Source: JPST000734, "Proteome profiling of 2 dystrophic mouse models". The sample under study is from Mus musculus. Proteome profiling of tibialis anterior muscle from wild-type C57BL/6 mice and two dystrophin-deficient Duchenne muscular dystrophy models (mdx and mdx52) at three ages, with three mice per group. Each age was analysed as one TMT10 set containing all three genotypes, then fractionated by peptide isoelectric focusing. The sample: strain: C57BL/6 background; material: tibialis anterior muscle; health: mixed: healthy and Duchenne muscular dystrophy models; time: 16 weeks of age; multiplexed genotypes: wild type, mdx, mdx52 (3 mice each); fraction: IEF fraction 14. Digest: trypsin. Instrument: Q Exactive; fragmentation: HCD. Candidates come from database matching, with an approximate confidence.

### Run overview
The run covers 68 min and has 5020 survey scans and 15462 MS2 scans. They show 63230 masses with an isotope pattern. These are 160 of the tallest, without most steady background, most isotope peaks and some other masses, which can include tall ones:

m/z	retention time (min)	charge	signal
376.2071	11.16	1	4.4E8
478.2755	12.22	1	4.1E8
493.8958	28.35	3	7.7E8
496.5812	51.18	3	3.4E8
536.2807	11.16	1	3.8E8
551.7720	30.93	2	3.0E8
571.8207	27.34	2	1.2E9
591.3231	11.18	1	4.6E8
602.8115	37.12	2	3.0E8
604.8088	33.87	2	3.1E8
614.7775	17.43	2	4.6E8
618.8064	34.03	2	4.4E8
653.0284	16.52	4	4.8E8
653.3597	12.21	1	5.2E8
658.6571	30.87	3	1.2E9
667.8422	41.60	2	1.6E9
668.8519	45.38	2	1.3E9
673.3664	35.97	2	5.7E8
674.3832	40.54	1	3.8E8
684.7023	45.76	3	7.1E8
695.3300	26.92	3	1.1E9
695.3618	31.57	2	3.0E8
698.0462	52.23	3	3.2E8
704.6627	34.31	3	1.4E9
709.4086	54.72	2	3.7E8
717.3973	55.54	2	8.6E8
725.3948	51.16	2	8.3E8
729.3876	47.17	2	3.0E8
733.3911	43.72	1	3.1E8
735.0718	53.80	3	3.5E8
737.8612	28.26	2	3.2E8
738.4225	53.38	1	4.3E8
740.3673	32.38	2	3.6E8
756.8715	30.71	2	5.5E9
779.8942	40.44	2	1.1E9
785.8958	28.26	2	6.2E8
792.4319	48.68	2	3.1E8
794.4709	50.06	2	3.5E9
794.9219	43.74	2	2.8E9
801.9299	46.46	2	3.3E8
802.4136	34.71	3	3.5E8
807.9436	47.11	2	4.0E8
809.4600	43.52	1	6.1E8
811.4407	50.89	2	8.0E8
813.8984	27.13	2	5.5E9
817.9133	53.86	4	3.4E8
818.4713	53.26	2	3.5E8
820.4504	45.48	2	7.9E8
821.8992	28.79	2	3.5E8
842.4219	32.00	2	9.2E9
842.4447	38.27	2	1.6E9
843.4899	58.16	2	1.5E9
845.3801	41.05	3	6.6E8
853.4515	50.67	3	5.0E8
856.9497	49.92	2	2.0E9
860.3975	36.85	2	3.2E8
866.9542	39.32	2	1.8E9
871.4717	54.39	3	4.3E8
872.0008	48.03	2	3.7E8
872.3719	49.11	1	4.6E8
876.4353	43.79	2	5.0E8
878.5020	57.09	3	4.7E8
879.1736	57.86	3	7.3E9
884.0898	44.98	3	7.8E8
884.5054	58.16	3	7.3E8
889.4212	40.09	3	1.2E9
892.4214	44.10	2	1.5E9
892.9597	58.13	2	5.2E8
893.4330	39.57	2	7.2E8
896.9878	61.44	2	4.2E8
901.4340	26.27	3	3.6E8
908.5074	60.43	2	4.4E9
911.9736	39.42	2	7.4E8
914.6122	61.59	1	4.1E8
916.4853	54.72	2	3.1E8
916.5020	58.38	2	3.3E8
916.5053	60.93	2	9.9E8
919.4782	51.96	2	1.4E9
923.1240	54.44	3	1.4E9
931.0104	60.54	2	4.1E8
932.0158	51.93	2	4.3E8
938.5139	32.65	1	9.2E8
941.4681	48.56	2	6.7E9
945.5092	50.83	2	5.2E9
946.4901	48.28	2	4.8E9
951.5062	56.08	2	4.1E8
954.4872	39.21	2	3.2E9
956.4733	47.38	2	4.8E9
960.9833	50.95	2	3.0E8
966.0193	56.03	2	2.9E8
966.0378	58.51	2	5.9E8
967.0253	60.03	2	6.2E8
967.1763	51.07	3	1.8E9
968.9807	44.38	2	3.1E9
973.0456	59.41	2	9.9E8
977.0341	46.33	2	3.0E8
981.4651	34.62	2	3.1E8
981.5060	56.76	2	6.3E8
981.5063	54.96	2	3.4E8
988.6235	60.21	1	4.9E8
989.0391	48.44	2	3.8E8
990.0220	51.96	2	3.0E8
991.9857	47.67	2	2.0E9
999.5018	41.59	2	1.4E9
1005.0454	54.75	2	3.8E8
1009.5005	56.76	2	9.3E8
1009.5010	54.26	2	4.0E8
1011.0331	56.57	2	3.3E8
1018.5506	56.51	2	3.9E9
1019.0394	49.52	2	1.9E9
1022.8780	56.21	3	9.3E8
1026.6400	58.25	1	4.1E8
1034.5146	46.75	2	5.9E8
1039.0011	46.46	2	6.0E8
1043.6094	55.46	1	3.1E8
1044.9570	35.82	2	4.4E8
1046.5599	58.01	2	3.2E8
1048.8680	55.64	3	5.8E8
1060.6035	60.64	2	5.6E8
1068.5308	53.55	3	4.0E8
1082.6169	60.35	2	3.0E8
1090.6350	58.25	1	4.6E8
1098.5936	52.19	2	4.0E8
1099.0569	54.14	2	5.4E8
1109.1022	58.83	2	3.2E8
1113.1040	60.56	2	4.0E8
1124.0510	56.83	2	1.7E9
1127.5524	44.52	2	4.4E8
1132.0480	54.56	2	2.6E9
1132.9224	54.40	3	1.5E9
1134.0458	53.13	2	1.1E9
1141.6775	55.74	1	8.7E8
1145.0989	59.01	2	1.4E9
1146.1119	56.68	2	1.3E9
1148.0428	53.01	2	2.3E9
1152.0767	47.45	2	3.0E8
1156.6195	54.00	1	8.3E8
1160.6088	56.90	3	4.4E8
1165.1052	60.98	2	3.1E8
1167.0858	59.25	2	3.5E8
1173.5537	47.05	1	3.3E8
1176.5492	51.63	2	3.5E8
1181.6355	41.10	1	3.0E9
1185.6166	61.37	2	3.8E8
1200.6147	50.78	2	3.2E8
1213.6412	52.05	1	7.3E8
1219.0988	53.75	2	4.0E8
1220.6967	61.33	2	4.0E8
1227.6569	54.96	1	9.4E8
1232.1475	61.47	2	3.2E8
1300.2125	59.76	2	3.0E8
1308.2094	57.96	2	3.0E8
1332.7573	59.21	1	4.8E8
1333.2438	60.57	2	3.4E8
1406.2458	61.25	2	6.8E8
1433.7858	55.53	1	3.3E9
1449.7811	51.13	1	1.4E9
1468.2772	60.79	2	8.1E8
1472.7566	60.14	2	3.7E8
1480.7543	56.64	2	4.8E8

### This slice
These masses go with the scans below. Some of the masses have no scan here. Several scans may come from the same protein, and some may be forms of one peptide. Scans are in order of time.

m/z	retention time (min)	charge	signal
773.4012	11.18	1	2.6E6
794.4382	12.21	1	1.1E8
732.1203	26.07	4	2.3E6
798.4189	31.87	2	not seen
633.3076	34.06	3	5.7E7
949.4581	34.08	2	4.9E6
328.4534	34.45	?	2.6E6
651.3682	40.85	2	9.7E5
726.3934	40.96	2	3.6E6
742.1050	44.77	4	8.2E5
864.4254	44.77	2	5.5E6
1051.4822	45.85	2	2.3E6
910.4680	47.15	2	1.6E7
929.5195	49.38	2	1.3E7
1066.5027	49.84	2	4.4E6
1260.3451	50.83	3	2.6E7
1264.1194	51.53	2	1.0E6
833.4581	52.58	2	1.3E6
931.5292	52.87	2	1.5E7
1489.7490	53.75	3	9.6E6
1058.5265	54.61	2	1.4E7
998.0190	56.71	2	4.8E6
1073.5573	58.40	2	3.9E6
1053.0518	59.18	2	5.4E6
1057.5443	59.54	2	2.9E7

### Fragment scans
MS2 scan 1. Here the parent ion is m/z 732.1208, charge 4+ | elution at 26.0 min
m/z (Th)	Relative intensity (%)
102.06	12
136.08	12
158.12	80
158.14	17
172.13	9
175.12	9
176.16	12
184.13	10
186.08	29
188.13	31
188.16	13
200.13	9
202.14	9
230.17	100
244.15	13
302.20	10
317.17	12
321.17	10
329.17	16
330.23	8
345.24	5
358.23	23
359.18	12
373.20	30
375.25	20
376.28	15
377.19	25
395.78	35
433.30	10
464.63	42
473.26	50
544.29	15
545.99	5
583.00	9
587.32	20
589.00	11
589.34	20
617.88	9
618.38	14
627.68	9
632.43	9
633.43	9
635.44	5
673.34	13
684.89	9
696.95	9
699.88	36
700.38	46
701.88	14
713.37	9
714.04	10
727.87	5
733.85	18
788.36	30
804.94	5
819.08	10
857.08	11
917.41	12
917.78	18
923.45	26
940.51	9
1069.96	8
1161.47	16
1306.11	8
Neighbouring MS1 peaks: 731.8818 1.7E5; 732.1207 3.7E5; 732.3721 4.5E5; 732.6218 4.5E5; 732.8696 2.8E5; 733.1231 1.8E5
Potential peptides: {"(tmt)-QDAEDEEDEEDEK(tmt)DK(tmt)GK(tmt)": "very strong"}
From: Nuclear migration protein nudC (Nudc, O35685)
Matched peaks:
mz,ion
230.17,tag ion
473.26,b2
464.63,y6³⁺
395.78,y3²⁺
788.36,b5
358.23,b1
589.34,y9³⁺+i
1161.47,b8
376.28,y1
544.29,b3
673.34,b4
917.41,b6
102.06,Imm-E
589.00,y9³⁺
433.30,y2
940.51,y10²⁺
713.37,y12³⁺
330.23,a1
545.99,y8³⁺
727.87,precursor-NH3⁴⁺

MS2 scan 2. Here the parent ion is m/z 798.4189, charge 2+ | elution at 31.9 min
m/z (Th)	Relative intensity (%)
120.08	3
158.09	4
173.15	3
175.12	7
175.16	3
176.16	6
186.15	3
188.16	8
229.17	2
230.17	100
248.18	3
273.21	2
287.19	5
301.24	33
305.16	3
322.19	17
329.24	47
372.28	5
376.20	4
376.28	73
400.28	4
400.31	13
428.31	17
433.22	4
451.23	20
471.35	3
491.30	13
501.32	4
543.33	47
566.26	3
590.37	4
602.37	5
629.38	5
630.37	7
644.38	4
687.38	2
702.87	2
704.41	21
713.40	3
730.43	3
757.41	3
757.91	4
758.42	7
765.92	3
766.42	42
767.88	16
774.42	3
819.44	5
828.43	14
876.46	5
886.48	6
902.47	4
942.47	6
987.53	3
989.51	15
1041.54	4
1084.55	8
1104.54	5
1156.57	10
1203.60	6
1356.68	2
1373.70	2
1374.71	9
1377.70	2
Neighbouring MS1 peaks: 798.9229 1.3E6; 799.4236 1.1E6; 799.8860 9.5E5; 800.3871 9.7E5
Potential peptides: {"(tmt)-VVDSM(ox)DNVDK(tmt)": "very strong"}
From: Large ribosomal subunit protein uL29m (Mrpl47, Q8K2Y7)
Matched peaks:
mz,ion
230.17,tag ion
376.28,y1
543.33,b3
329.24,b1
766.42,precursor-CH4SO²⁺
301.24,a1
704.41,y4
428.31,b2
989.51,y7-CH4SO
828.43,b6-CH4SO
400.31,a2
491.30,y2
1156.57,b9-CH4SO
630.37,b4
942.47,b7-CH4SO
1203.60,y9-CH4SO
1104.54,y8-CH4SO
602.37,a4
819.44,y5
1041.54,b8-CH4SO
590.37,y3
902.47,y6-CH4SO
713.40,b5-CH4SO
687.38,y4-NH3

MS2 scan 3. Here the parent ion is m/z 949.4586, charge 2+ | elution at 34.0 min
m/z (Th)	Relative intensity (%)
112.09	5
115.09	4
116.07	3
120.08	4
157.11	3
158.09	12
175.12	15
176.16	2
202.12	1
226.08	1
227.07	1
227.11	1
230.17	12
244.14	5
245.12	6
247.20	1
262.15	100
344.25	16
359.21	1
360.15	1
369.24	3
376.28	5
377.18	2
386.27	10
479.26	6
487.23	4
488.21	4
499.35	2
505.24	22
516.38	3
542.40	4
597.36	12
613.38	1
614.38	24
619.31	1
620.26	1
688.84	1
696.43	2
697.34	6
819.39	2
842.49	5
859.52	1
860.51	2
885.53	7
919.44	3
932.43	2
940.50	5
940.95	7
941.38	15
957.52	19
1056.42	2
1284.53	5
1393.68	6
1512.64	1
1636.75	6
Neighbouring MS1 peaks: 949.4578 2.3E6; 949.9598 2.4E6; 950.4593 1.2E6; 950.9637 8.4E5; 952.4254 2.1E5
Potential peptides: {"(tmt)-RLDVEDSSFDQDSR": "very strong"}
From: Actin-binding LIM protein 2 (Ablim2, Q8BL65)
Matched peaks:
mz,ion
262.15,y2
614.38,b3
505.24,y4
957.52,b6
175.12,y1
597.36,b3-NH3
230.17,tag ion
158.09,y1-NH3
386.27,b1
940.95,precursor-NH3²⁺
245.12,y2-NH3
1393.68,b10
697.34,b10²⁺
1636.75,b12
112.09,Imm-R-NH3
940.50,b6-NH3
842.49,b5
244.14,y2-H2O
1284.53,y11
120.08,Imm-F
488.21,y4-NH3
487.23,y4-H2O
157.11,y1-H2O
1056.42,y9
377.18,y3
499.35,b2
696.43,b4-NH3
360.15,y3-NH3
1512.64,y13
620.26,y5

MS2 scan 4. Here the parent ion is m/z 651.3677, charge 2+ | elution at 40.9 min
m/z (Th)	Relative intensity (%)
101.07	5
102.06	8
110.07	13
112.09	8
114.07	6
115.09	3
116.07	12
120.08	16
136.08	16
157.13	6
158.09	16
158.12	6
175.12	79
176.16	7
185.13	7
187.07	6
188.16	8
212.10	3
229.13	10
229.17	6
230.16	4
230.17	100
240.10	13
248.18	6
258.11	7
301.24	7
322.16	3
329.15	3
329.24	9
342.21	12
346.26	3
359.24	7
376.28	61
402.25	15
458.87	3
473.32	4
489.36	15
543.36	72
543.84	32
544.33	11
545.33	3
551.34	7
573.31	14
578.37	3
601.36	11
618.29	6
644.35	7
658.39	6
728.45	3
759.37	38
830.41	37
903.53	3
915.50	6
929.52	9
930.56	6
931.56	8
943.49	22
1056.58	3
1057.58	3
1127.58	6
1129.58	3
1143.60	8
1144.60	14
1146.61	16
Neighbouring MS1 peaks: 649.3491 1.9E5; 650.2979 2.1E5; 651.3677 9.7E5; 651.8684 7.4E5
Potential peptides: {"(tmt)-DK(succ)ADAILAR": "strong"}
From: Golgin subfamily A member 4 (Golga4, Q91VW5)
Matched peaks:
mz,ion
230.17,tag ion
175.12,y1
543.36,y5
759.37,b4
830.41,b5
943.49,b6
158.09,y1-NH3
573.31,b2
342.21,y3-NH3
229.13,y2-NH3
112.09,Imm-R-NH3
258.11,internal ADA
359.24,y3
644.35,b3
915.50,a6
658.39,y6
1057.58,b7+i
1056.58,b7

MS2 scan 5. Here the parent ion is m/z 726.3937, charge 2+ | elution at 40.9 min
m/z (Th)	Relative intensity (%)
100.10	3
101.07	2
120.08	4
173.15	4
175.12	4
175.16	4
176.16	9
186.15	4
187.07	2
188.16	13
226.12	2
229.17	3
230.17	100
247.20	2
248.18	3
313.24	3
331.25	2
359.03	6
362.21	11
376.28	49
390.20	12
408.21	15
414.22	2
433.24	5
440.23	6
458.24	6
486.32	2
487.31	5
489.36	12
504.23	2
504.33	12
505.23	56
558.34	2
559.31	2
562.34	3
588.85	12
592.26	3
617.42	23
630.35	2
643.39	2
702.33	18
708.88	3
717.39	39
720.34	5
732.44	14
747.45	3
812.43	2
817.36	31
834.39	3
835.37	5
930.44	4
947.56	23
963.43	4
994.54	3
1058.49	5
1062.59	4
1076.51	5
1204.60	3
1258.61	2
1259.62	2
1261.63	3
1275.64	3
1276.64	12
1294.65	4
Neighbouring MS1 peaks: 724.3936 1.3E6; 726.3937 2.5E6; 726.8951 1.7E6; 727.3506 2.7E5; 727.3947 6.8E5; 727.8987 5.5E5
Potential peptides: {"(tmt)-C(cam)N(deam)SLEEIK(tmt)": "very strong"}
From: Spectrin alpha chain, non-erythrocytic 1 (Sptan1, P16546)
Matched peaks:
mz,ion
230.17,tag ion
505.23,b2
376.28,y1
717.39,precursor-H2O²⁺
817.36,b5-NH3
947.56,y6
390.20,b1
489.36,y2
362.21,a1
1058.49,b7-H2O
1076.51,b7
963.43,b6
1062.59,y7
834.39,b5
592.26,b3
747.45,y4

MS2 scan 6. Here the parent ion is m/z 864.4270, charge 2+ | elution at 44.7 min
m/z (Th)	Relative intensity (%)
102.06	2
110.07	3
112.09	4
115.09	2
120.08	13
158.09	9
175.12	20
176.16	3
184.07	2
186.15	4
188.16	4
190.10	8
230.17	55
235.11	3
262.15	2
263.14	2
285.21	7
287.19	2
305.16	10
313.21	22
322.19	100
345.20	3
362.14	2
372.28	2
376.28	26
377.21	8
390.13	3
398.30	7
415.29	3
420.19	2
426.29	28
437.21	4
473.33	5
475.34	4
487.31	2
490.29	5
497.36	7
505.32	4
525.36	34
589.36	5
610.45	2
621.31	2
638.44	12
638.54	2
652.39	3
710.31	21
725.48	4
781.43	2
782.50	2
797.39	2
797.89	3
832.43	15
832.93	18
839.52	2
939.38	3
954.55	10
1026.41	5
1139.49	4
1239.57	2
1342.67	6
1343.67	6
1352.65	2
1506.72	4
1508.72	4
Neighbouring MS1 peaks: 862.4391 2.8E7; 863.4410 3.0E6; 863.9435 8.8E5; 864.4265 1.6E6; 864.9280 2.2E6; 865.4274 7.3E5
Potential peptides: {"(tmt)-M(ox)LVISGGDGSEDFR": "very strong"}
From: Rho guanine nucleotide exchange factor 17 (Arhgef17, Q80U35)
Matched peaks:
mz,ion
322.19,y2
230.17,tag ion
525.36,b3-CH4SO
426.29,b2-CH4SO
710.31,y6
175.12,y1
832.93,precursor-CH4SO²⁺+i
832.43,precursor-CH4SO²⁺
120.08,Imm-F
638.44,b4-CH4SO
305.16,y2-NH3
954.55,b8-CH4SO
158.09,y1-NH3
377.21,b1
1343.67,b12-CH4SO+i
1342.67,b12-CH4SO
1026.41,y10
490.29,b2
589.36,b3
725.48,b5-CH4SO
112.09,Imm-R-NH3
1139.49,y11
437.21,y3
939.38,y9
420.19,y3-NH3
102.06,Imm-E
839.52,b7-CH4SO
782.50,b6-CH4SO

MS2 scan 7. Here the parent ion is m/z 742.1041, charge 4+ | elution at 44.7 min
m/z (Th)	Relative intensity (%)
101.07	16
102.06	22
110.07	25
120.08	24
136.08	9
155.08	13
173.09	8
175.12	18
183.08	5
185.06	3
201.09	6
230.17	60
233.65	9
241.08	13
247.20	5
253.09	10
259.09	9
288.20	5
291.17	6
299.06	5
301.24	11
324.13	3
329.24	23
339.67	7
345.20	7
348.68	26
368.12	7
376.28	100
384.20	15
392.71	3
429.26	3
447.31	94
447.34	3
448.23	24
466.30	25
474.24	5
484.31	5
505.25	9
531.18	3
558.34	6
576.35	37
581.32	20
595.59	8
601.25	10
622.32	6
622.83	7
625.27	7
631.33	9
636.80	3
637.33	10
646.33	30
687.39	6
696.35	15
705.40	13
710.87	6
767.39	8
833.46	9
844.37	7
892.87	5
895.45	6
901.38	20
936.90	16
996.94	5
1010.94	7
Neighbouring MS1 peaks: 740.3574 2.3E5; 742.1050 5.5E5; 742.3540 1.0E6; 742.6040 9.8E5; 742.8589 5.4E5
Potential peptides: {"(tmt)-VHN(deam)DAQNFDYDHDAFLGAEEAK(tmt)": "very strong"}
From: Calumenin (Calu, O35887)
Matched peaks:
mz,ion
376.28,y1
447.31,y2
230.17,tag ion
576.35,y3
348.68,b4²⁺
466.30,b2
110.07,Imm-H
120.08,Imm-F
448.23,b6²⁺
329.24,b1
102.06,Imm-E
901.38,b13²⁺
581.32,b3
101.07,Imm-Q
936.90,b14²⁺
384.20,b5²⁺
696.35,b4
241.08,internal EE-H2O
705.40,y4
301.24,a1
253.09,internal HN(deam)
601.25,b13³⁺
833.46,y6
259.09,internal EE
136.08,Imm-Y
505.25,b7²⁺
233.65,b2²⁺
173.09,internal AE-CO
767.39,b5
339.67,b4-H2O²⁺
368.12,internal HN(deam)D
687.39,y4-H2O
201.09,internal AE
558.34,y3-H2O
291.17,b3²⁺
895.45,b6
183.08,internal AE-H2O
892.87,b13-NH3²⁺
531.18,internal DYDH
324.13,internal HDA

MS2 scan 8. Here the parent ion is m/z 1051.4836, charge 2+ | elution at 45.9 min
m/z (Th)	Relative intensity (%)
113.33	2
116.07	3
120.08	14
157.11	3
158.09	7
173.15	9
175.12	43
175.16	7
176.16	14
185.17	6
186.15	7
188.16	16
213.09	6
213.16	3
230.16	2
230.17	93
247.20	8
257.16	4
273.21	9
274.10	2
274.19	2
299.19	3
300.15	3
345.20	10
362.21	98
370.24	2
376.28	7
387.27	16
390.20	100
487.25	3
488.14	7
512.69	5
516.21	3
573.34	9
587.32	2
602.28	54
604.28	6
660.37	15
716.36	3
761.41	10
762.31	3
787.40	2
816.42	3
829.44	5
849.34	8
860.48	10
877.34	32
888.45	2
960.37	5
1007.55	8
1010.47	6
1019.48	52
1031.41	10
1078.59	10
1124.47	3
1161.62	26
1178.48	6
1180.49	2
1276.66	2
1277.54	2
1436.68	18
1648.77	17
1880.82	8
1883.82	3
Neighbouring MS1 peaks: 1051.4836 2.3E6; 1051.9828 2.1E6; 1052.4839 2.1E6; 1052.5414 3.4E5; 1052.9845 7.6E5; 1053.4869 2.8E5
Potential peptides: {"(tmt)-C(cam)PDC(cam)DM(ox)AFVTSGELVR": "very strong"}
From: Transcriptional repressor CTCF (Ctcf, Q61164)
Matched peaks:
mz,ion
390.20,b1
362.21,a1
230.17,tag ion
602.28,b3
1019.48,precursor-CH4SO²⁺
175.12,y1
877.34,b5
1161.62,y11-CH4SO
1436.68,y13-CH4SO
1648.77,y15-CH4SO
387.27,y3
660.37,y6
120.08,Imm-F
1078.59,y10
860.48,y8
761.41,y7
1031.41,b7-CH4SO
573.34,y5
849.34,a5
1007.55,y9
158.09,y1-NH3
488.14,internal PDC(cam)D
1178.48,b8-CH4SO
213.09,internal PD
185.17,internal LV-CO
960.37,b6-CH4SO
257.16,y2-NH3
300.15,internal GEL
762.31,b4
157.11,y1-H2O
213.16,internal LV
487.25,b2
274.19,y2
370.24,y3-NH3
1276.66,y12-CH4SO
274.10,internal SGE

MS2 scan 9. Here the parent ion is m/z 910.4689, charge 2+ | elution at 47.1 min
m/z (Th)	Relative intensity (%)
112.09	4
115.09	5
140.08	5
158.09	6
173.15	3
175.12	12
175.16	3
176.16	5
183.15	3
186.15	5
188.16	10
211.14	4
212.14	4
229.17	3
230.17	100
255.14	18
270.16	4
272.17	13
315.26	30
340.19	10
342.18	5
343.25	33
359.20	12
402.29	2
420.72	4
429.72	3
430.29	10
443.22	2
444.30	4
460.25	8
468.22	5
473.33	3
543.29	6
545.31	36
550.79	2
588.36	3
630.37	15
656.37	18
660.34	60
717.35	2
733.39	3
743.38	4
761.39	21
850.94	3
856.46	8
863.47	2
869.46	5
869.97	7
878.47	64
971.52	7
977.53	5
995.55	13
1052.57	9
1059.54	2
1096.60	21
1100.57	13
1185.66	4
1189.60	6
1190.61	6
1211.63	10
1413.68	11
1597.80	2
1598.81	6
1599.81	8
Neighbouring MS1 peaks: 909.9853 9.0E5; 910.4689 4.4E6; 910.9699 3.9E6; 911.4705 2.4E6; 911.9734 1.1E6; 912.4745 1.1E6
Potential peptides: {"(tmt)-ISDDTPLEIM(ox)TSPR": "very strong"}
From: BCAS3 microtubule associated cell migration factor (Bcas3, Q8CCN5)
Matched peaks:
mz,ion
230.17,tag ion
878.47,precursor-CH4SO²⁺
660.34,b4
545.31,b3
343.25,b1
315.26,a1
761.39,b5
1096.60,y10-CH4SO
656.37,y6-CH4SO
255.14,y2-NH3
272.17,y2
995.55,y9-CH4SO
1100.57,b8
175.12,y1
359.20,y3
1413.68,y13-CH4SO
430.29,b2
1211.63,y11-CH4SO
340.19,internal PLE
460.25,y4
971.52,b7
158.09,y1-NH3
543.29,y5-CH4SO
342.18,y3-NH3
211.14,internal PL
743.38,b5-H2O
112.09,Imm-R-NH3
183.15,internal PL-CO
733.39,a5
402.29,a2
443.22,y4-NH3

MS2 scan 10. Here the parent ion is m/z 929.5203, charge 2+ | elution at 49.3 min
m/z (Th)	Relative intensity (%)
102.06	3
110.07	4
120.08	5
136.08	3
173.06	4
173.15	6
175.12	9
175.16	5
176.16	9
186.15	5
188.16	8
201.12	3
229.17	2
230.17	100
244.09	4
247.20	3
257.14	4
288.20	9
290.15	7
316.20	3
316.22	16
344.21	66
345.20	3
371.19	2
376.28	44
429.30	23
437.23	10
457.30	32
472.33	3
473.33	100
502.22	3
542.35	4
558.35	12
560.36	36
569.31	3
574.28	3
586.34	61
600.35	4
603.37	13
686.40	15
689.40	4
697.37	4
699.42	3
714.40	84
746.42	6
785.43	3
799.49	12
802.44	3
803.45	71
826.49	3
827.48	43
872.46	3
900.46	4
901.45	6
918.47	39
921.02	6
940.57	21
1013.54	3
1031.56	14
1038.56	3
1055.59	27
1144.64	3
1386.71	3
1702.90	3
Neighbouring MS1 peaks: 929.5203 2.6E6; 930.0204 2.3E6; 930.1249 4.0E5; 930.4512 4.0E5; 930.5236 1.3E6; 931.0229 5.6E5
Potential peptides: {"(tmt)-NLEQILN(deam)GGESPK(tmt)": "very strong"}
From: Striatin-3 (Strn3, Q9ERG2)
Matched peaks:
mz,ion
473.33,y2
230.17,tag ion
714.40,b4
803.45,y6
344.21,b1
586.34,b3
376.28,y1
827.48,b5
918.47,y7
560.36,y3
457.30,b2
1055.59,b7
429.30,a2
940.57,b6
316.22,a1
686.40,a4
1031.56,y8
799.49,a5
558.35,a3
746.42,y5
901.45,y7-NH3
900.46,y7-H2O
173.06,internal N(deam)G
542.35,y3-H2O
697.37,b4-NH3
244.09,internal GGE
689.40,y4
569.31,b3-NH3
102.06,Imm-E
1013.54,y8-H2O
1038.56,b7-NH3
1144.64,y9
785.43,y6-H2O
371.19,internal LEQ

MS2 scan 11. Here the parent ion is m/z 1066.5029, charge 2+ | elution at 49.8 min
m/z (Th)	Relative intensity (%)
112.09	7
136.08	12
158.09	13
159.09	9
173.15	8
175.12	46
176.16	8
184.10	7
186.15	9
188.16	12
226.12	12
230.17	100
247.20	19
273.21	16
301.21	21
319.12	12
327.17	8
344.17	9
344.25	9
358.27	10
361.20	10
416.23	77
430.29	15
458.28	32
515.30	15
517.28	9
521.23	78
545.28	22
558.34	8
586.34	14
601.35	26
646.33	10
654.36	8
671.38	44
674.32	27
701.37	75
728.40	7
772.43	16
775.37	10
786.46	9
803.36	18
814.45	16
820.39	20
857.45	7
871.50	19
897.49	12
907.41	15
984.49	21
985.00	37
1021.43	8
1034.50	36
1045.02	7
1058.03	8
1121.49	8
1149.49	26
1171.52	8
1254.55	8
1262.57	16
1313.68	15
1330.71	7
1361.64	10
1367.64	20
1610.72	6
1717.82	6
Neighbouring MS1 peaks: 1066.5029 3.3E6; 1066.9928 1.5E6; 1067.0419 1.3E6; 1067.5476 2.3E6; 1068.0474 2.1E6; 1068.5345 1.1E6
Potential peptides: {"(tmt)-K(succ)GADIM(ox)YTGTLDC(cam)WR": "strong"}
From: ADP/ATP translocase 1 (Slc25a4, P48962)
Matched peaks:
mz,ion
230.17,tag ion
521.23,y3
701.37,b4
175.12,y1
1034.50,precursor-CH4SO²⁺
458.28,b1
1367.64,y11-CH4SO
814.45,b5
430.29,a1
515.30,b2
907.41,y7
586.34,b3
158.09,y1-NH3
136.08,Imm-Y
897.49,b6-CH4SO
361.20,y2
159.09,Imm-W
786.46,a5
344.17,y2-NH3
1254.55,y10-CH4SO
558.34,a3
1171.52,y9
112.09,Imm-R-NH3
1610.72,y14-CH4SO

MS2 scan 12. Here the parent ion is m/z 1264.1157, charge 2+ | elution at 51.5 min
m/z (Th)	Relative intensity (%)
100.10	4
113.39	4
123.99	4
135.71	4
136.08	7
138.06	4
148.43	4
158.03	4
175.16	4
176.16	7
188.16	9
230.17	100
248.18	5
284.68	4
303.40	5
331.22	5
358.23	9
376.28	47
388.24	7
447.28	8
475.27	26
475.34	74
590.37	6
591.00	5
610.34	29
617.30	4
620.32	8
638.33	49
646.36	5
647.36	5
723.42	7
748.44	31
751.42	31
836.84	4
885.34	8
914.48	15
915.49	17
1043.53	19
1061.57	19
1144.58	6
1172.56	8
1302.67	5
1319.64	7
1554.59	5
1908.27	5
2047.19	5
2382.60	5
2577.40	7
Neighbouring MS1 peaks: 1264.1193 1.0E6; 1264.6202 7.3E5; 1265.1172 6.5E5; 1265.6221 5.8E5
Potential peptides: {"(tmt)-TGSYIYEEFM(ox)PTDGTDVK(tmt)": "very strong"}
From: Inositol hexakisphosphate and diphosphoinositol-pentakisphosphate kinase 1 (Ppip5k1, A2ARP1) (or a close relative)
Matched peaks:
mz,ion
230.17,tag ion
475.34,y2
638.33,b4
376.28,y1
751.42,b5
748.44,y5
610.34,a4
475.27,b3
1061.57,y8
1043.53,b7
915.49,b6+i
914.48,b6
620.32,b4-H2O
1172.56,b8
447.28,a3
136.08,Imm-Y
388.24,b2
723.42,a5
1319.64,b9
590.37,y3
331.22,b1

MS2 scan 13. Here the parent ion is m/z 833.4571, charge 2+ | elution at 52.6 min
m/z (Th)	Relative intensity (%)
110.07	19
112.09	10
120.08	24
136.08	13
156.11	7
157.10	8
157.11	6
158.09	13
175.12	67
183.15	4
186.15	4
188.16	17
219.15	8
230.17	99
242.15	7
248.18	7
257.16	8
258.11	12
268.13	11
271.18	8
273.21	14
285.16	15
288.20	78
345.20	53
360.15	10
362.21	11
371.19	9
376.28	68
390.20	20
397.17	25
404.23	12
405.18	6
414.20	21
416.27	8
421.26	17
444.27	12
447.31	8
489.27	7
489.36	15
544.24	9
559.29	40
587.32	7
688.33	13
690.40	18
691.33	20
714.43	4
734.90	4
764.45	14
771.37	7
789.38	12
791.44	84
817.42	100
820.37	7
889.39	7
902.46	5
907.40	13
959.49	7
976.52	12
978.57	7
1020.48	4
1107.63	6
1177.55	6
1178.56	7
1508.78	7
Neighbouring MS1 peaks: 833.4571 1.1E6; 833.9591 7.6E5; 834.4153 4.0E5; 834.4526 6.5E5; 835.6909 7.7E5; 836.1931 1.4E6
Potential peptides: {"(tmt)-DVDETIGW(diox)IK(tmt)": "strong"}
From: Spectrin alpha chain, non-erythrocytic 1 (Sptan1, P16546)
Matched peaks:
mz,ion
230.17,tag ion
376.28,y1
345.20,b1
559.29,b3
690.40,y3-NH3
489.36,y2
764.45,y4
688.33,b4
444.27,b2
789.38,b5
416.27,a2
978.57,y6
1178.56,b8+i
959.49,b7
771.37,b5-H2O
1177.55,b8
1107.63,y7
902.46,b6

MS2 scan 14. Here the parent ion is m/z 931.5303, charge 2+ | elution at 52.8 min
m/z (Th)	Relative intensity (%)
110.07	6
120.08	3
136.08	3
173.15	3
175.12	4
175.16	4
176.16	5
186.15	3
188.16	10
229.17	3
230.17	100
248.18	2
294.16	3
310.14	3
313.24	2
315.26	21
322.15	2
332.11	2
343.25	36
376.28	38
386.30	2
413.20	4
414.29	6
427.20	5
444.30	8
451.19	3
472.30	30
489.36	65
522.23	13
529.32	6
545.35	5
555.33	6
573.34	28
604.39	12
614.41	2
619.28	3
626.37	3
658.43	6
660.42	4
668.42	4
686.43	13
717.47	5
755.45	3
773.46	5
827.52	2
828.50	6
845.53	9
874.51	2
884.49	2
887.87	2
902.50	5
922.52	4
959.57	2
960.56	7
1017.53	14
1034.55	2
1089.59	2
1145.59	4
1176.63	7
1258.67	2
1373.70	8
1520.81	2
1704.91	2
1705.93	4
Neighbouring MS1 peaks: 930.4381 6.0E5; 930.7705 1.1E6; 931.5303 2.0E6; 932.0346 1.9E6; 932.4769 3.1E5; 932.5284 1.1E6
Potential peptides: {"(tmt)-LETISEDQLDLK(tmt)": "very strong"}
From: Guanylate-binding protein 9 (Gbp9, Q8BTS3)
Matched peaks:
mz,ion
230.17,tag ion
489.36,y2
376.28,y1
343.25,b1
472.30,b2
573.34,b3
315.26,a1
1017.53,b7
686.43,b4
604.39,y3
845.53,y5
1373.70,b10
444.30,a2
960.56,y6
1176.63,y8
658.43,a4
555.33,b3-H2O
828.50,y5-NH3
717.47,y4
545.35,a3
773.46,b5
902.50,b6
1145.59,b8
922.52,precursor-H2O²⁺
668.42,b4-H2O
755.45,b5-H2O
1089.59,y7
827.52,y5-H2O
1258.67,b9
874.51,a6
884.49,b6-H2O
332.11,internal SED

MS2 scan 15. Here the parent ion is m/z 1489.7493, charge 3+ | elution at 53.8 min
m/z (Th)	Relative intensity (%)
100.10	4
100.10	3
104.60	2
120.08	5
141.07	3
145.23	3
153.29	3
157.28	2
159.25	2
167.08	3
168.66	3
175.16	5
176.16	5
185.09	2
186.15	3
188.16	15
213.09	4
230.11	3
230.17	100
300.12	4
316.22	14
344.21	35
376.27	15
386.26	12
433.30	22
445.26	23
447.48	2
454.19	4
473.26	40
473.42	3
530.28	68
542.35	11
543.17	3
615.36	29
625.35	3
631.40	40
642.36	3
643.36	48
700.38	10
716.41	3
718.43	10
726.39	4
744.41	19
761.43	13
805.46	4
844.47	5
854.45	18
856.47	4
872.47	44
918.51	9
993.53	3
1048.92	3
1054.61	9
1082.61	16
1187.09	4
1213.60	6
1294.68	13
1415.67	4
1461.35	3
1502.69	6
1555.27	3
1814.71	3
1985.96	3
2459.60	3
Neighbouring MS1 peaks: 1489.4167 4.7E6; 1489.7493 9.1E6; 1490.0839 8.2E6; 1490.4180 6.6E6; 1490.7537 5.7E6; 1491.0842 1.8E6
Potential peptides: {"(tmt)-NEGITQPLPDSPK(tmt)PM(ox)GTDQAIDALSSDFTC(cam)SSPTGK(tmt) via the M+1 peak": "strong", "(tmt)-NEGITQPLPDSPK(tmt)P(ox)MGTDQAIDALSSDFTC(cam)SSPTGK(tmt) via the M+1 peak": "very weak"}
From: Calpastatin (Cast, P51125)
Matched peaks (best match):
mz,ion
230.17,tag ion
530.28,b3
643.36,b4
872.47,b6
631.40,y4
473.26,b2
344.21,b1
615.36,a4
445.26,a2
433.30,y2
744.41,b5
854.45,b6-H2O
1082.61,b8
376.27,y1
316.22,a1
1294.68,b10
542.35,internal SPK(tmt)
718.43,y5
1054.61,a8
918.51,b13²⁺
1213.60,y9
1502.69,y12
120.08,Imm-F
844.47,a6
213.09,internal PD
726.39,b5-H2O
1415.67,y11
805.46,y6
300.12,internal PDS
625.35,b4-H2O
716.41,a5
1985.96,y17
230.11,internal TQ
167.08,internal SP-H2O
185.09,internal SP

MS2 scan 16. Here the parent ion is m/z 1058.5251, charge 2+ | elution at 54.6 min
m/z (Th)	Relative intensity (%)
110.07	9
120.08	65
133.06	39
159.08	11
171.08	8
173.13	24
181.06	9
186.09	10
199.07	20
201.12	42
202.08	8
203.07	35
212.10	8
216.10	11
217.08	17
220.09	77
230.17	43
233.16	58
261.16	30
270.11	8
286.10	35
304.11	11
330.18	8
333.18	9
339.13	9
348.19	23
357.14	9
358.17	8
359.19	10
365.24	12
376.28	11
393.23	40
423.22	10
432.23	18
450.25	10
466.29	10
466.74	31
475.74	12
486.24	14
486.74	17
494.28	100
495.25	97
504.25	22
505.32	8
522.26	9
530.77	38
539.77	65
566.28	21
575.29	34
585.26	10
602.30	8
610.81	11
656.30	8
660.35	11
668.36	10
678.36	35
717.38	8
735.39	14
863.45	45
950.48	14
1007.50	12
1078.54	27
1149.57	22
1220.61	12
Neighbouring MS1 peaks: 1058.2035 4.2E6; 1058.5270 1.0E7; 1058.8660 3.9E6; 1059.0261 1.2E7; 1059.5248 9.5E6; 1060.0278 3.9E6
Potential peptides: {"(tmt)-YTPSGQSGAAASESLFISN": "very strong"}
From: Fructose-bisphosphate aldolase A (Aldoa, P05064)
Matched peaks:
mz,ion
494.28,b2
220.09,y2
120.08,Imm-F
233.16,internal LF-CO
863.45,b6
230.17,tag ion
201.12,internal SL
393.23,b1
133.06,y1
203.07,y2-NH3
286.10,internal SES-H2O
678.36,b4
261.16,internal LF
1078.54,b9
173.13,internal SL-CO
348.19,internal SLF
1149.57,b10
199.07,internal SE-H2O
217.08,internal SE
735.39,b5
950.48,b7
1220.61,b11
365.24,a1
1007.50,b8
216.10,internal QS
660.35,b4-H2O
304.11,internal SES
159.08,internal AS
466.29,a2
186.09,internal GQ
333.18,y3
202.08,y2-H2O
330.18,internal SLF-H2O
717.38,b5-H2O

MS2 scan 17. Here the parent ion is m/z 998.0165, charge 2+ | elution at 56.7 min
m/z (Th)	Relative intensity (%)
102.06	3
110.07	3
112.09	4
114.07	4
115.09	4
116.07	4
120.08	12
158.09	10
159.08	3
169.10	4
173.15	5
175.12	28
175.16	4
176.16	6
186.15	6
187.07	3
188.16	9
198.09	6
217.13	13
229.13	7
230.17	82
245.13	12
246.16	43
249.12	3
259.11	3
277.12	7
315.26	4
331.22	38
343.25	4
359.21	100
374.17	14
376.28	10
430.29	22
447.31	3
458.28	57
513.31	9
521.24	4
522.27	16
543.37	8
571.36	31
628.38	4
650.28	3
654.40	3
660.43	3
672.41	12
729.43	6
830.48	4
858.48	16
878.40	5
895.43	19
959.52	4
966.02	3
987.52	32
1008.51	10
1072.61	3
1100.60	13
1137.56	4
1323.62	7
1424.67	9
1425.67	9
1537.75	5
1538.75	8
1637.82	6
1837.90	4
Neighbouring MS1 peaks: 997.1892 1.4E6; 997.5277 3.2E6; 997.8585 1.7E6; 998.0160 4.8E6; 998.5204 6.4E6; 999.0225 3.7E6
Potential peptides: {"(tmt)-EVLTGEEIPFEFEAR": "very strong"}
From: Vacuolar protein sorting 13D (Vps13d, B1ART2)
Matched peaks:
mz,ion
359.21,b1
230.17,tag ion
458.28,b2
246.16,y2
331.22,a1
987.52,b7
571.36,b3
175.12,y1
430.29,a2
895.43,y7
858.48,b6
522.27,y4
374.17,internal PFE
1100.60,b8
217.13,internal PF-CO
245.13,internal PF
120.08,Imm-F
672.41,b4
1008.51,y8
158.09,y1-NH3
1425.67,y12+i
1424.67,y12
543.37,a3
1538.75,y13+i
277.12,internal FE
1323.62,y11
229.13,y2-NH3
729.43,b5
878.40,y7-NH3
1537.75,y13
521.24,internal PFEF
1137.56,y9
830.48,a6
959.52,a7
112.09,Imm-R-NH3
654.40,b4-H2O
249.12,internal FE-CO
650.28,internal PFEFE
102.06,Imm-E
259.11,internal FE-H2O
159.08,internal TG
187.07,internal GE
1072.61,a8

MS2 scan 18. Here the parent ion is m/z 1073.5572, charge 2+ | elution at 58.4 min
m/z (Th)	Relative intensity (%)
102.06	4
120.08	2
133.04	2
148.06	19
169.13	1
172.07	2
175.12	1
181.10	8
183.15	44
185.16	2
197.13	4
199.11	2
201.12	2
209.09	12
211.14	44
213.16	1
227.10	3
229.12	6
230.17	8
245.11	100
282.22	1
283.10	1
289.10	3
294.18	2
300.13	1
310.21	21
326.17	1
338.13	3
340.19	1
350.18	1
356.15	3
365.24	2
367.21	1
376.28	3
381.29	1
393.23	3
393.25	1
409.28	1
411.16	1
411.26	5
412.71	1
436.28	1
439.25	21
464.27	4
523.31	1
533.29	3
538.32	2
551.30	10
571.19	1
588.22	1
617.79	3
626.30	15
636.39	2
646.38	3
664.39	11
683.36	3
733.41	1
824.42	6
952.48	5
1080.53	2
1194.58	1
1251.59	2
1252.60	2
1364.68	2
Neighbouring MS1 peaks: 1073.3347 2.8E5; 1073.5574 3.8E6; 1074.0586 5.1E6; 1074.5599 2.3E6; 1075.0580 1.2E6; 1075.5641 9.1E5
Potential peptides: {"(tmt)-YASIC(cam)QQNGIVPIVEPE": "very strong"}
From: Fructose-bisphosphate aldolase A (Aldoa, P05064) (or a close relative)
Matched peaks:
mz,ion
245.11,y2
211.14,internal PI
183.15,internal PI-CO
310.21,internal IVP
439.25,internal PIVE
148.06,y1
664.39,b4
551.30,b3
230.17,tag ion
824.42,b5
229.12,internal VE
952.48,b6
464.27,b2
102.06,Imm-E
197.13,internal VP
393.23,b1
646.38,b4-H2O
356.15,y3-H2O
683.36,y6
533.29,b3-H2O
289.10,internal C(cam)Q
227.10,y2-H2O
1252.60,b9+i
185.16,internal IV-CO
1251.59,b9
1080.53,b7
172.07,internal NG
636.39,a4
201.12,internal SI
365.24,a1
133.04,Imm-C(cam)
1364.68,b10
409.28,internal VPIV
213.16,internal IV
436.28,a2
300.13,internal QNG
169.13,internal VP-CO
326.17,internal VEP
1194.58,b8
523.31,a3

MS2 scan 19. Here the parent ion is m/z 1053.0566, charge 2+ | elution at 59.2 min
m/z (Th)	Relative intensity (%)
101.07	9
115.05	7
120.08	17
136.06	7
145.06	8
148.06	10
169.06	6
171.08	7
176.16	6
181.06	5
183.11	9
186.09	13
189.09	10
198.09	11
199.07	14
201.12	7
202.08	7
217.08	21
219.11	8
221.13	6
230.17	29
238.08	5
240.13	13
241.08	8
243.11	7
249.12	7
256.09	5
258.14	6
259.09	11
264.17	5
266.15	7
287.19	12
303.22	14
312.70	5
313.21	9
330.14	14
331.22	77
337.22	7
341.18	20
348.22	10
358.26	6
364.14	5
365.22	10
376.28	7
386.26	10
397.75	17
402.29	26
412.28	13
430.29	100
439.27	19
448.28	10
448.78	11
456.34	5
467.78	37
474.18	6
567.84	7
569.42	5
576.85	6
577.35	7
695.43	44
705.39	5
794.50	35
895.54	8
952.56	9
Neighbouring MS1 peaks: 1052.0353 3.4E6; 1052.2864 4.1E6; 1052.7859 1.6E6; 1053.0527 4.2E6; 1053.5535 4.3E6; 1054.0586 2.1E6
Potential peptides: {"(tmt)-TVPPAVTGVTFLSGGQSEE": "strong"}
From: Fructose-bisphosphate aldolase A (Aldoa, P05064)
Matched peaks:
mz,ion
430.29,b2
331.22,b1
695.43,b5
794.50,b6
230.17,tag ion
402.29,a2
217.08,internal SE
120.08,Imm-F
199.07,internal SE-H2O
330.14,internal SGGQ
303.22,a1
186.09,internal GQ
412.28,b2-H2O
240.13,internal VTG-H2O
259.09,y2-H2O
148.06,y1
365.22,internal VPPA
189.09,internal SE-CO
101.07,Imm-Q
183.11,internal VT-H2O
952.56,b8
145.06,internal SG
895.54,b7
201.12,internal VT
266.15,internal PPA
243.11,internal GGQ
115.05,internal GG
249.12,internal TF
202.08,internal SGG
221.13,internal TF-CO
258.14,internal VTG
474.18,y4-H2O
364.14,y3

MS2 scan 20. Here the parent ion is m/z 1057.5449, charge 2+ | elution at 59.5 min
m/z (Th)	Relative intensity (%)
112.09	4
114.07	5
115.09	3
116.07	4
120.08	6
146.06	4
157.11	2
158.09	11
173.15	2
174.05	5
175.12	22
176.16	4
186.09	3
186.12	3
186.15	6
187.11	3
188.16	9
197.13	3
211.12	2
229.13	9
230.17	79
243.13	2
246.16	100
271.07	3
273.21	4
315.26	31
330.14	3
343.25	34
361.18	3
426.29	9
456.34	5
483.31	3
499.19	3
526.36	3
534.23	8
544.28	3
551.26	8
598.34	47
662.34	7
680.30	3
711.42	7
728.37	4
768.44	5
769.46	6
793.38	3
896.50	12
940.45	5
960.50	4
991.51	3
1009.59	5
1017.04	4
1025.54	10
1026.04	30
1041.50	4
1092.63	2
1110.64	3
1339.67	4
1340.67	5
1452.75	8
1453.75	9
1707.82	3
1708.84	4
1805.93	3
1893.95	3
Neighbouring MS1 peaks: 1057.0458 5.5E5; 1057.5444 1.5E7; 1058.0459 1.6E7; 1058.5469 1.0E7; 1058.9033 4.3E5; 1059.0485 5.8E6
Potential peptides: {"(tmt)-LM(ox)GDLGQLTFLEW(kyn)DAR": "strong"}
From: NADH dehydrogenase [ubiquinone] 1 alpha subcomplex subunit 9, mitochondrial (Ndufa9, Q9DC69)
Matched peaks:
mz,ion
246.16,y2
230.17,tag ion
598.34,b4-CH4SO
343.25,b1
315.26,a1
175.12,y1
896.50,b7-CH4SO
158.09,y1-NH3
1025.54,precursor-CH4SO²⁺
426.29,b2-CH4SO
229.13,y2-NH3
1453.75,y12+i
551.26,y4
1452.75,y12
534.23,y4-NH3
711.42,b5-CH4SO
662.34,b4
120.08,Imm-F
1009.59,b8-CH4SO
768.44,b6-CH4SO
940.45,y7
1340.67,y11+i
1339.67,y11
112.09,Imm-R-NH3
960.50,b7
1041.50,y8
483.31,b3-CH4SO
793.38,y6
361.18,y3
680.30,y5
186.09,internal GQ
1110.64,b9-CH4SO
157.11,y1-H2O
243.13,internal LE

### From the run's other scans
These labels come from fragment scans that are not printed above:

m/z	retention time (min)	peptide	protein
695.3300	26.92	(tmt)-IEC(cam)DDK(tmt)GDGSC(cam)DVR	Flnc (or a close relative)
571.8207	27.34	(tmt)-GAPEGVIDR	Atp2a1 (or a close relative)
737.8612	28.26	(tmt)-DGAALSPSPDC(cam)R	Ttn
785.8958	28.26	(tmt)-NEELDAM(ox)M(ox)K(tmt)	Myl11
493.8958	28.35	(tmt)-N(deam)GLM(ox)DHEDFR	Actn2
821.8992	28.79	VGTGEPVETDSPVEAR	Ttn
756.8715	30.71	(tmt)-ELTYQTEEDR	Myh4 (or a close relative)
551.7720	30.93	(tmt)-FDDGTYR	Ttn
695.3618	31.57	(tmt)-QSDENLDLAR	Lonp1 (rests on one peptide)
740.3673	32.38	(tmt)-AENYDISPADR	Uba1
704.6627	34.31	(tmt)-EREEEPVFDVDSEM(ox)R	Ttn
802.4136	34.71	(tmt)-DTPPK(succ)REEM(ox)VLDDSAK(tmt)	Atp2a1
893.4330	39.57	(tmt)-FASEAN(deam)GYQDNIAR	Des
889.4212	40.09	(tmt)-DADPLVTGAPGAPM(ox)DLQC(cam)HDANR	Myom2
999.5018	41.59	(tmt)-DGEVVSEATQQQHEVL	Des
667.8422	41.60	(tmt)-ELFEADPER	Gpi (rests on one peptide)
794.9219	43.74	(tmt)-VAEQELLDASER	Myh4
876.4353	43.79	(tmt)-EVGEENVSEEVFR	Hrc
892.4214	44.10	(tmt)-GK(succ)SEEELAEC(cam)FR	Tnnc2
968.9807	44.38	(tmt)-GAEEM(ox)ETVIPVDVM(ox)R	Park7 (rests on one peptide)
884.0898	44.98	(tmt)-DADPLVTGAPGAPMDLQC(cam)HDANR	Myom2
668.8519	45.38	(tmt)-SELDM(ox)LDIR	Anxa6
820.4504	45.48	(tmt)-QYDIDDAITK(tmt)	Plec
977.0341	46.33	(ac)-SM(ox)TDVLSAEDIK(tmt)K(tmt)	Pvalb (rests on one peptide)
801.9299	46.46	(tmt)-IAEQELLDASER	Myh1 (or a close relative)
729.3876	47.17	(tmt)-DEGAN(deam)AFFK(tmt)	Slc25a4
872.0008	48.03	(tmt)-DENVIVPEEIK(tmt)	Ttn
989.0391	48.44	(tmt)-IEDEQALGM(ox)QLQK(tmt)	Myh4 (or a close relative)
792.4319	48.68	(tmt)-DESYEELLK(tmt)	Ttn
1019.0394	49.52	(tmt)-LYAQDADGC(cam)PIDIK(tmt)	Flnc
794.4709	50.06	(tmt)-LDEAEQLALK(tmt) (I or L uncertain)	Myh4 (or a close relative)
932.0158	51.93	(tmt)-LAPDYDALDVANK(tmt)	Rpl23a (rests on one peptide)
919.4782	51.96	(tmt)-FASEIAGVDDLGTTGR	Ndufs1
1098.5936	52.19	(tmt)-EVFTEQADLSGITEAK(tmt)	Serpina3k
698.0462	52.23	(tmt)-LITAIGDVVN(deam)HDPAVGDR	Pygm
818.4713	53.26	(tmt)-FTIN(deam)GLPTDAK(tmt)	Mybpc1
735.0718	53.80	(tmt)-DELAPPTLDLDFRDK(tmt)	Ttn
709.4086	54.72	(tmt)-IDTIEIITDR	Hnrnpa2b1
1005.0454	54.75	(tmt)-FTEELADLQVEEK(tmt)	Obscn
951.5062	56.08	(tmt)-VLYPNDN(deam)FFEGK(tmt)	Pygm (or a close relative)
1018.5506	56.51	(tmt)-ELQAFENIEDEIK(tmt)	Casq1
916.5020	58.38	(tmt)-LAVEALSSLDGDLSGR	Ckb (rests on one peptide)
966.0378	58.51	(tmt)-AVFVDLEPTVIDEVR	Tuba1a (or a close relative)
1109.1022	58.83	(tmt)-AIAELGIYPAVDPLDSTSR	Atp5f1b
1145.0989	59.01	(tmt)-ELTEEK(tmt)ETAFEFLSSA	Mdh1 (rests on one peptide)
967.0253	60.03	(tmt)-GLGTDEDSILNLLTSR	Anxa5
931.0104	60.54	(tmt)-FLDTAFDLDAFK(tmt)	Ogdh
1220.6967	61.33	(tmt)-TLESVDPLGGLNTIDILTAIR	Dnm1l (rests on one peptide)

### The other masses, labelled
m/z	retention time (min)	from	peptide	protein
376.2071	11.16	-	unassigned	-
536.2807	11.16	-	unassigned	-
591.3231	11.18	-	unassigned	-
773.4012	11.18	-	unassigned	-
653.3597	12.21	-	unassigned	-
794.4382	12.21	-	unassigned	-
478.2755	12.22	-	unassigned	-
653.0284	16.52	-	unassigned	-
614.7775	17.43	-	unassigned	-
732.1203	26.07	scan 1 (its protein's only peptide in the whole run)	(tmt)-QDAEDEEDEEDEK(tmt)DK(tmt)GK(tmt)	Nudc (rests on one peptide)
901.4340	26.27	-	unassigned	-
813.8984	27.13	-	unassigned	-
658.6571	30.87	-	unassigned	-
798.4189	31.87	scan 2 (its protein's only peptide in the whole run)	(tmt)-VVDSM(ox)DNVDK(tmt)	Mrpl47 (rests on one peptide)
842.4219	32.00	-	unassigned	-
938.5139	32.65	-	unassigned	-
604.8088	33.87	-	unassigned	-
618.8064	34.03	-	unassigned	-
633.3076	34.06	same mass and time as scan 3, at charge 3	(tmt)-RLDVEDSSFDQDSR	Ablim2
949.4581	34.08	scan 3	(tmt)-RLDVEDSSFDQDSR	Ablim2
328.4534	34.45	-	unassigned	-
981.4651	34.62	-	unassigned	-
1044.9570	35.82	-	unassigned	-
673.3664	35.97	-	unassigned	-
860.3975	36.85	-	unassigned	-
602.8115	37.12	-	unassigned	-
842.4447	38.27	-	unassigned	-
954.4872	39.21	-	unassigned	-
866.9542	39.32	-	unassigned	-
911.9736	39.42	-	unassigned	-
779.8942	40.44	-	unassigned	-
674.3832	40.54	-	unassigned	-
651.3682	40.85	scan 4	(tmt)-DK(succ)ADAILAR	Golga4
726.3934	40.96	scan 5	(tmt)-C(cam)N(deam)SLEEIK(tmt)	Sptan1
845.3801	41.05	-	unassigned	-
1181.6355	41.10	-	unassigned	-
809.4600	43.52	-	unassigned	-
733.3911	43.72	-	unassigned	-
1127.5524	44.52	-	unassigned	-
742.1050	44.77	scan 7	(tmt)-VHN(deam)DAQNFDYDHDAFLGAEEAK(tmt)	Calu
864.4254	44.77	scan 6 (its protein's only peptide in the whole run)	(tmt)-M(ox)LVISGGDGSEDFR	Arhgef17 (rests on one peptide)
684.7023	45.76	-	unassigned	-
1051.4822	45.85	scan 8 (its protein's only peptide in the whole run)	(tmt)-C(cam)PDC(cam)DM(ox)AFVTSGELVR	Ctcf (rests on one peptide)
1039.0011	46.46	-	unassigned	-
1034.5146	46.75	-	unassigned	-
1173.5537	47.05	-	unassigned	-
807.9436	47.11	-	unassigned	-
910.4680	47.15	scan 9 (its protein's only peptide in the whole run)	(tmt)-ISDDTPLEIM(ox)TSPR	Bcas3 (rests on one peptide)
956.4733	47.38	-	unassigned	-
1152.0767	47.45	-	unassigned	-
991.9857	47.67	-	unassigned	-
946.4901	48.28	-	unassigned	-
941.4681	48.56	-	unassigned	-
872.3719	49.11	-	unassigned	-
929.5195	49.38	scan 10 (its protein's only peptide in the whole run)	(tmt)-NLEQILN(deam)GGESPK(tmt)	Strn3 (rests on one peptide)
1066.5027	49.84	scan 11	(tmt)-K(succ)GADIM(ox)YTGTLDC(cam)WR	Slc25a4
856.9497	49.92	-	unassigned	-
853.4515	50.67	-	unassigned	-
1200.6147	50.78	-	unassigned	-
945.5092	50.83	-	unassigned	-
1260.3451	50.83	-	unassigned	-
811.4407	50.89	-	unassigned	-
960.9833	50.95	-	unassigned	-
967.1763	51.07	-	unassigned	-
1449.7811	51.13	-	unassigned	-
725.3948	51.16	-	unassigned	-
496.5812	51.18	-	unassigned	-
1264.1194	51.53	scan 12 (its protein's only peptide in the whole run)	(tmt)-TGSYIYEEFM(ox)PTDGTDVK(tmt)	Ppip5k1 (or a close relative) (rests on one peptide)
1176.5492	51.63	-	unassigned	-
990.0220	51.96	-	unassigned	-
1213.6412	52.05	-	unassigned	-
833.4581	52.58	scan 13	(tmt)-DVDETIGW(diox)IK(tmt)	Sptan1
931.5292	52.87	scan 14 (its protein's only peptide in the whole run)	(tmt)-LETISEDQLDLK(tmt)	Gbp9 (rests on one peptide)
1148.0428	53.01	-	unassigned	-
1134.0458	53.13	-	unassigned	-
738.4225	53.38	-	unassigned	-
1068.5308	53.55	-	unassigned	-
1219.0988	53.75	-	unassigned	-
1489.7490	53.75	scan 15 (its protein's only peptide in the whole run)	(tmt)-NEGITQPLPDSPK(tmt)PM(ox)GTDQAIDALSSDFTC(cam)SSPTGK(tmt) via the M+1 peak (site uncertain)	Cast (rests on one peptide)
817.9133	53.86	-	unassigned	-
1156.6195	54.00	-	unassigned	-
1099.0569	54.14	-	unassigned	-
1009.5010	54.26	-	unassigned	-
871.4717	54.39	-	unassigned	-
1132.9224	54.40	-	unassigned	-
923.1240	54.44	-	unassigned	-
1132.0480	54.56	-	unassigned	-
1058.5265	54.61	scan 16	(tmt)-YTPSGQSGAAASESLFISN	Aldoa
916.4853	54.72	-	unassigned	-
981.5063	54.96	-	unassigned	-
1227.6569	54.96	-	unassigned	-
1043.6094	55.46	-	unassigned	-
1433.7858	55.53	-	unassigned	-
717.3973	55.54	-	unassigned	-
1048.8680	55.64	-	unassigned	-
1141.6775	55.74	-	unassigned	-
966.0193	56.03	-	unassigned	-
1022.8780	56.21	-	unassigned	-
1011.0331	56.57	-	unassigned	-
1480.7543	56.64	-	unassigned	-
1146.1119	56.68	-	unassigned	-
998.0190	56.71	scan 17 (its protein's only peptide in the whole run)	(tmt)-EVLTGEEIPFEFEAR	Vps13d (rests on one peptide)
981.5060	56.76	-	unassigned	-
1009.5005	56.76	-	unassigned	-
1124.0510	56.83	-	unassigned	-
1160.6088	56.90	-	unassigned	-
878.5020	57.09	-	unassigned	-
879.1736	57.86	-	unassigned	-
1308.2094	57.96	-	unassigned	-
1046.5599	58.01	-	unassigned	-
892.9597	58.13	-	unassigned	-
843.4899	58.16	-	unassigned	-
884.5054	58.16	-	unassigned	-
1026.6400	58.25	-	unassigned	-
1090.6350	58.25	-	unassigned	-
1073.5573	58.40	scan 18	(tmt)-YASIC(cam)QQNGIVPIVEPE	Aldoa (or a close relative)
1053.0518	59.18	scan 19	(tmt)-TVPPAVTGVTFLSGGQSEE	Aldoa
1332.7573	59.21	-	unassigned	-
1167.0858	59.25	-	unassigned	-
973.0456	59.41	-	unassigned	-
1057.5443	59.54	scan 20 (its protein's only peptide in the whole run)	(tmt)-LM(ox)GDLGQLTFLEW(kyn)DAR	Ndufa9 (rests on one peptide)
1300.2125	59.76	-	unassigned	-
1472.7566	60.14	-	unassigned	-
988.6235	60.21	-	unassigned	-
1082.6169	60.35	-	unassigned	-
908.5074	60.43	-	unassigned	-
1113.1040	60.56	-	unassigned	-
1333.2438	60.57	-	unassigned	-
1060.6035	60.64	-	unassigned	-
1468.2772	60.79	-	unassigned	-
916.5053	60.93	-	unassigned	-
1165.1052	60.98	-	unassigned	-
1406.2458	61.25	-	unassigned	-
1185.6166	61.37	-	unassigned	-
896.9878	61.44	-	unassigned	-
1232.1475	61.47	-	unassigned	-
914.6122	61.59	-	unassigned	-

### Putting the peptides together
- Scans 5 and 13: 2 peptides of Spectrin alpha chain, non-erythrocytic 1 (Sptan1, P16546). These scans cover residues 263-272 and 2120-2127 of its 2472 residues.
- Scans 16, 18 and 19: 3 peptides of Fructose-bisphosphate aldolase A (Aldoa, P05064). These scans cover residues 174-190, 260-278 and 343-361 of its 364 residues. 1 of the peptides could also come from a close relative.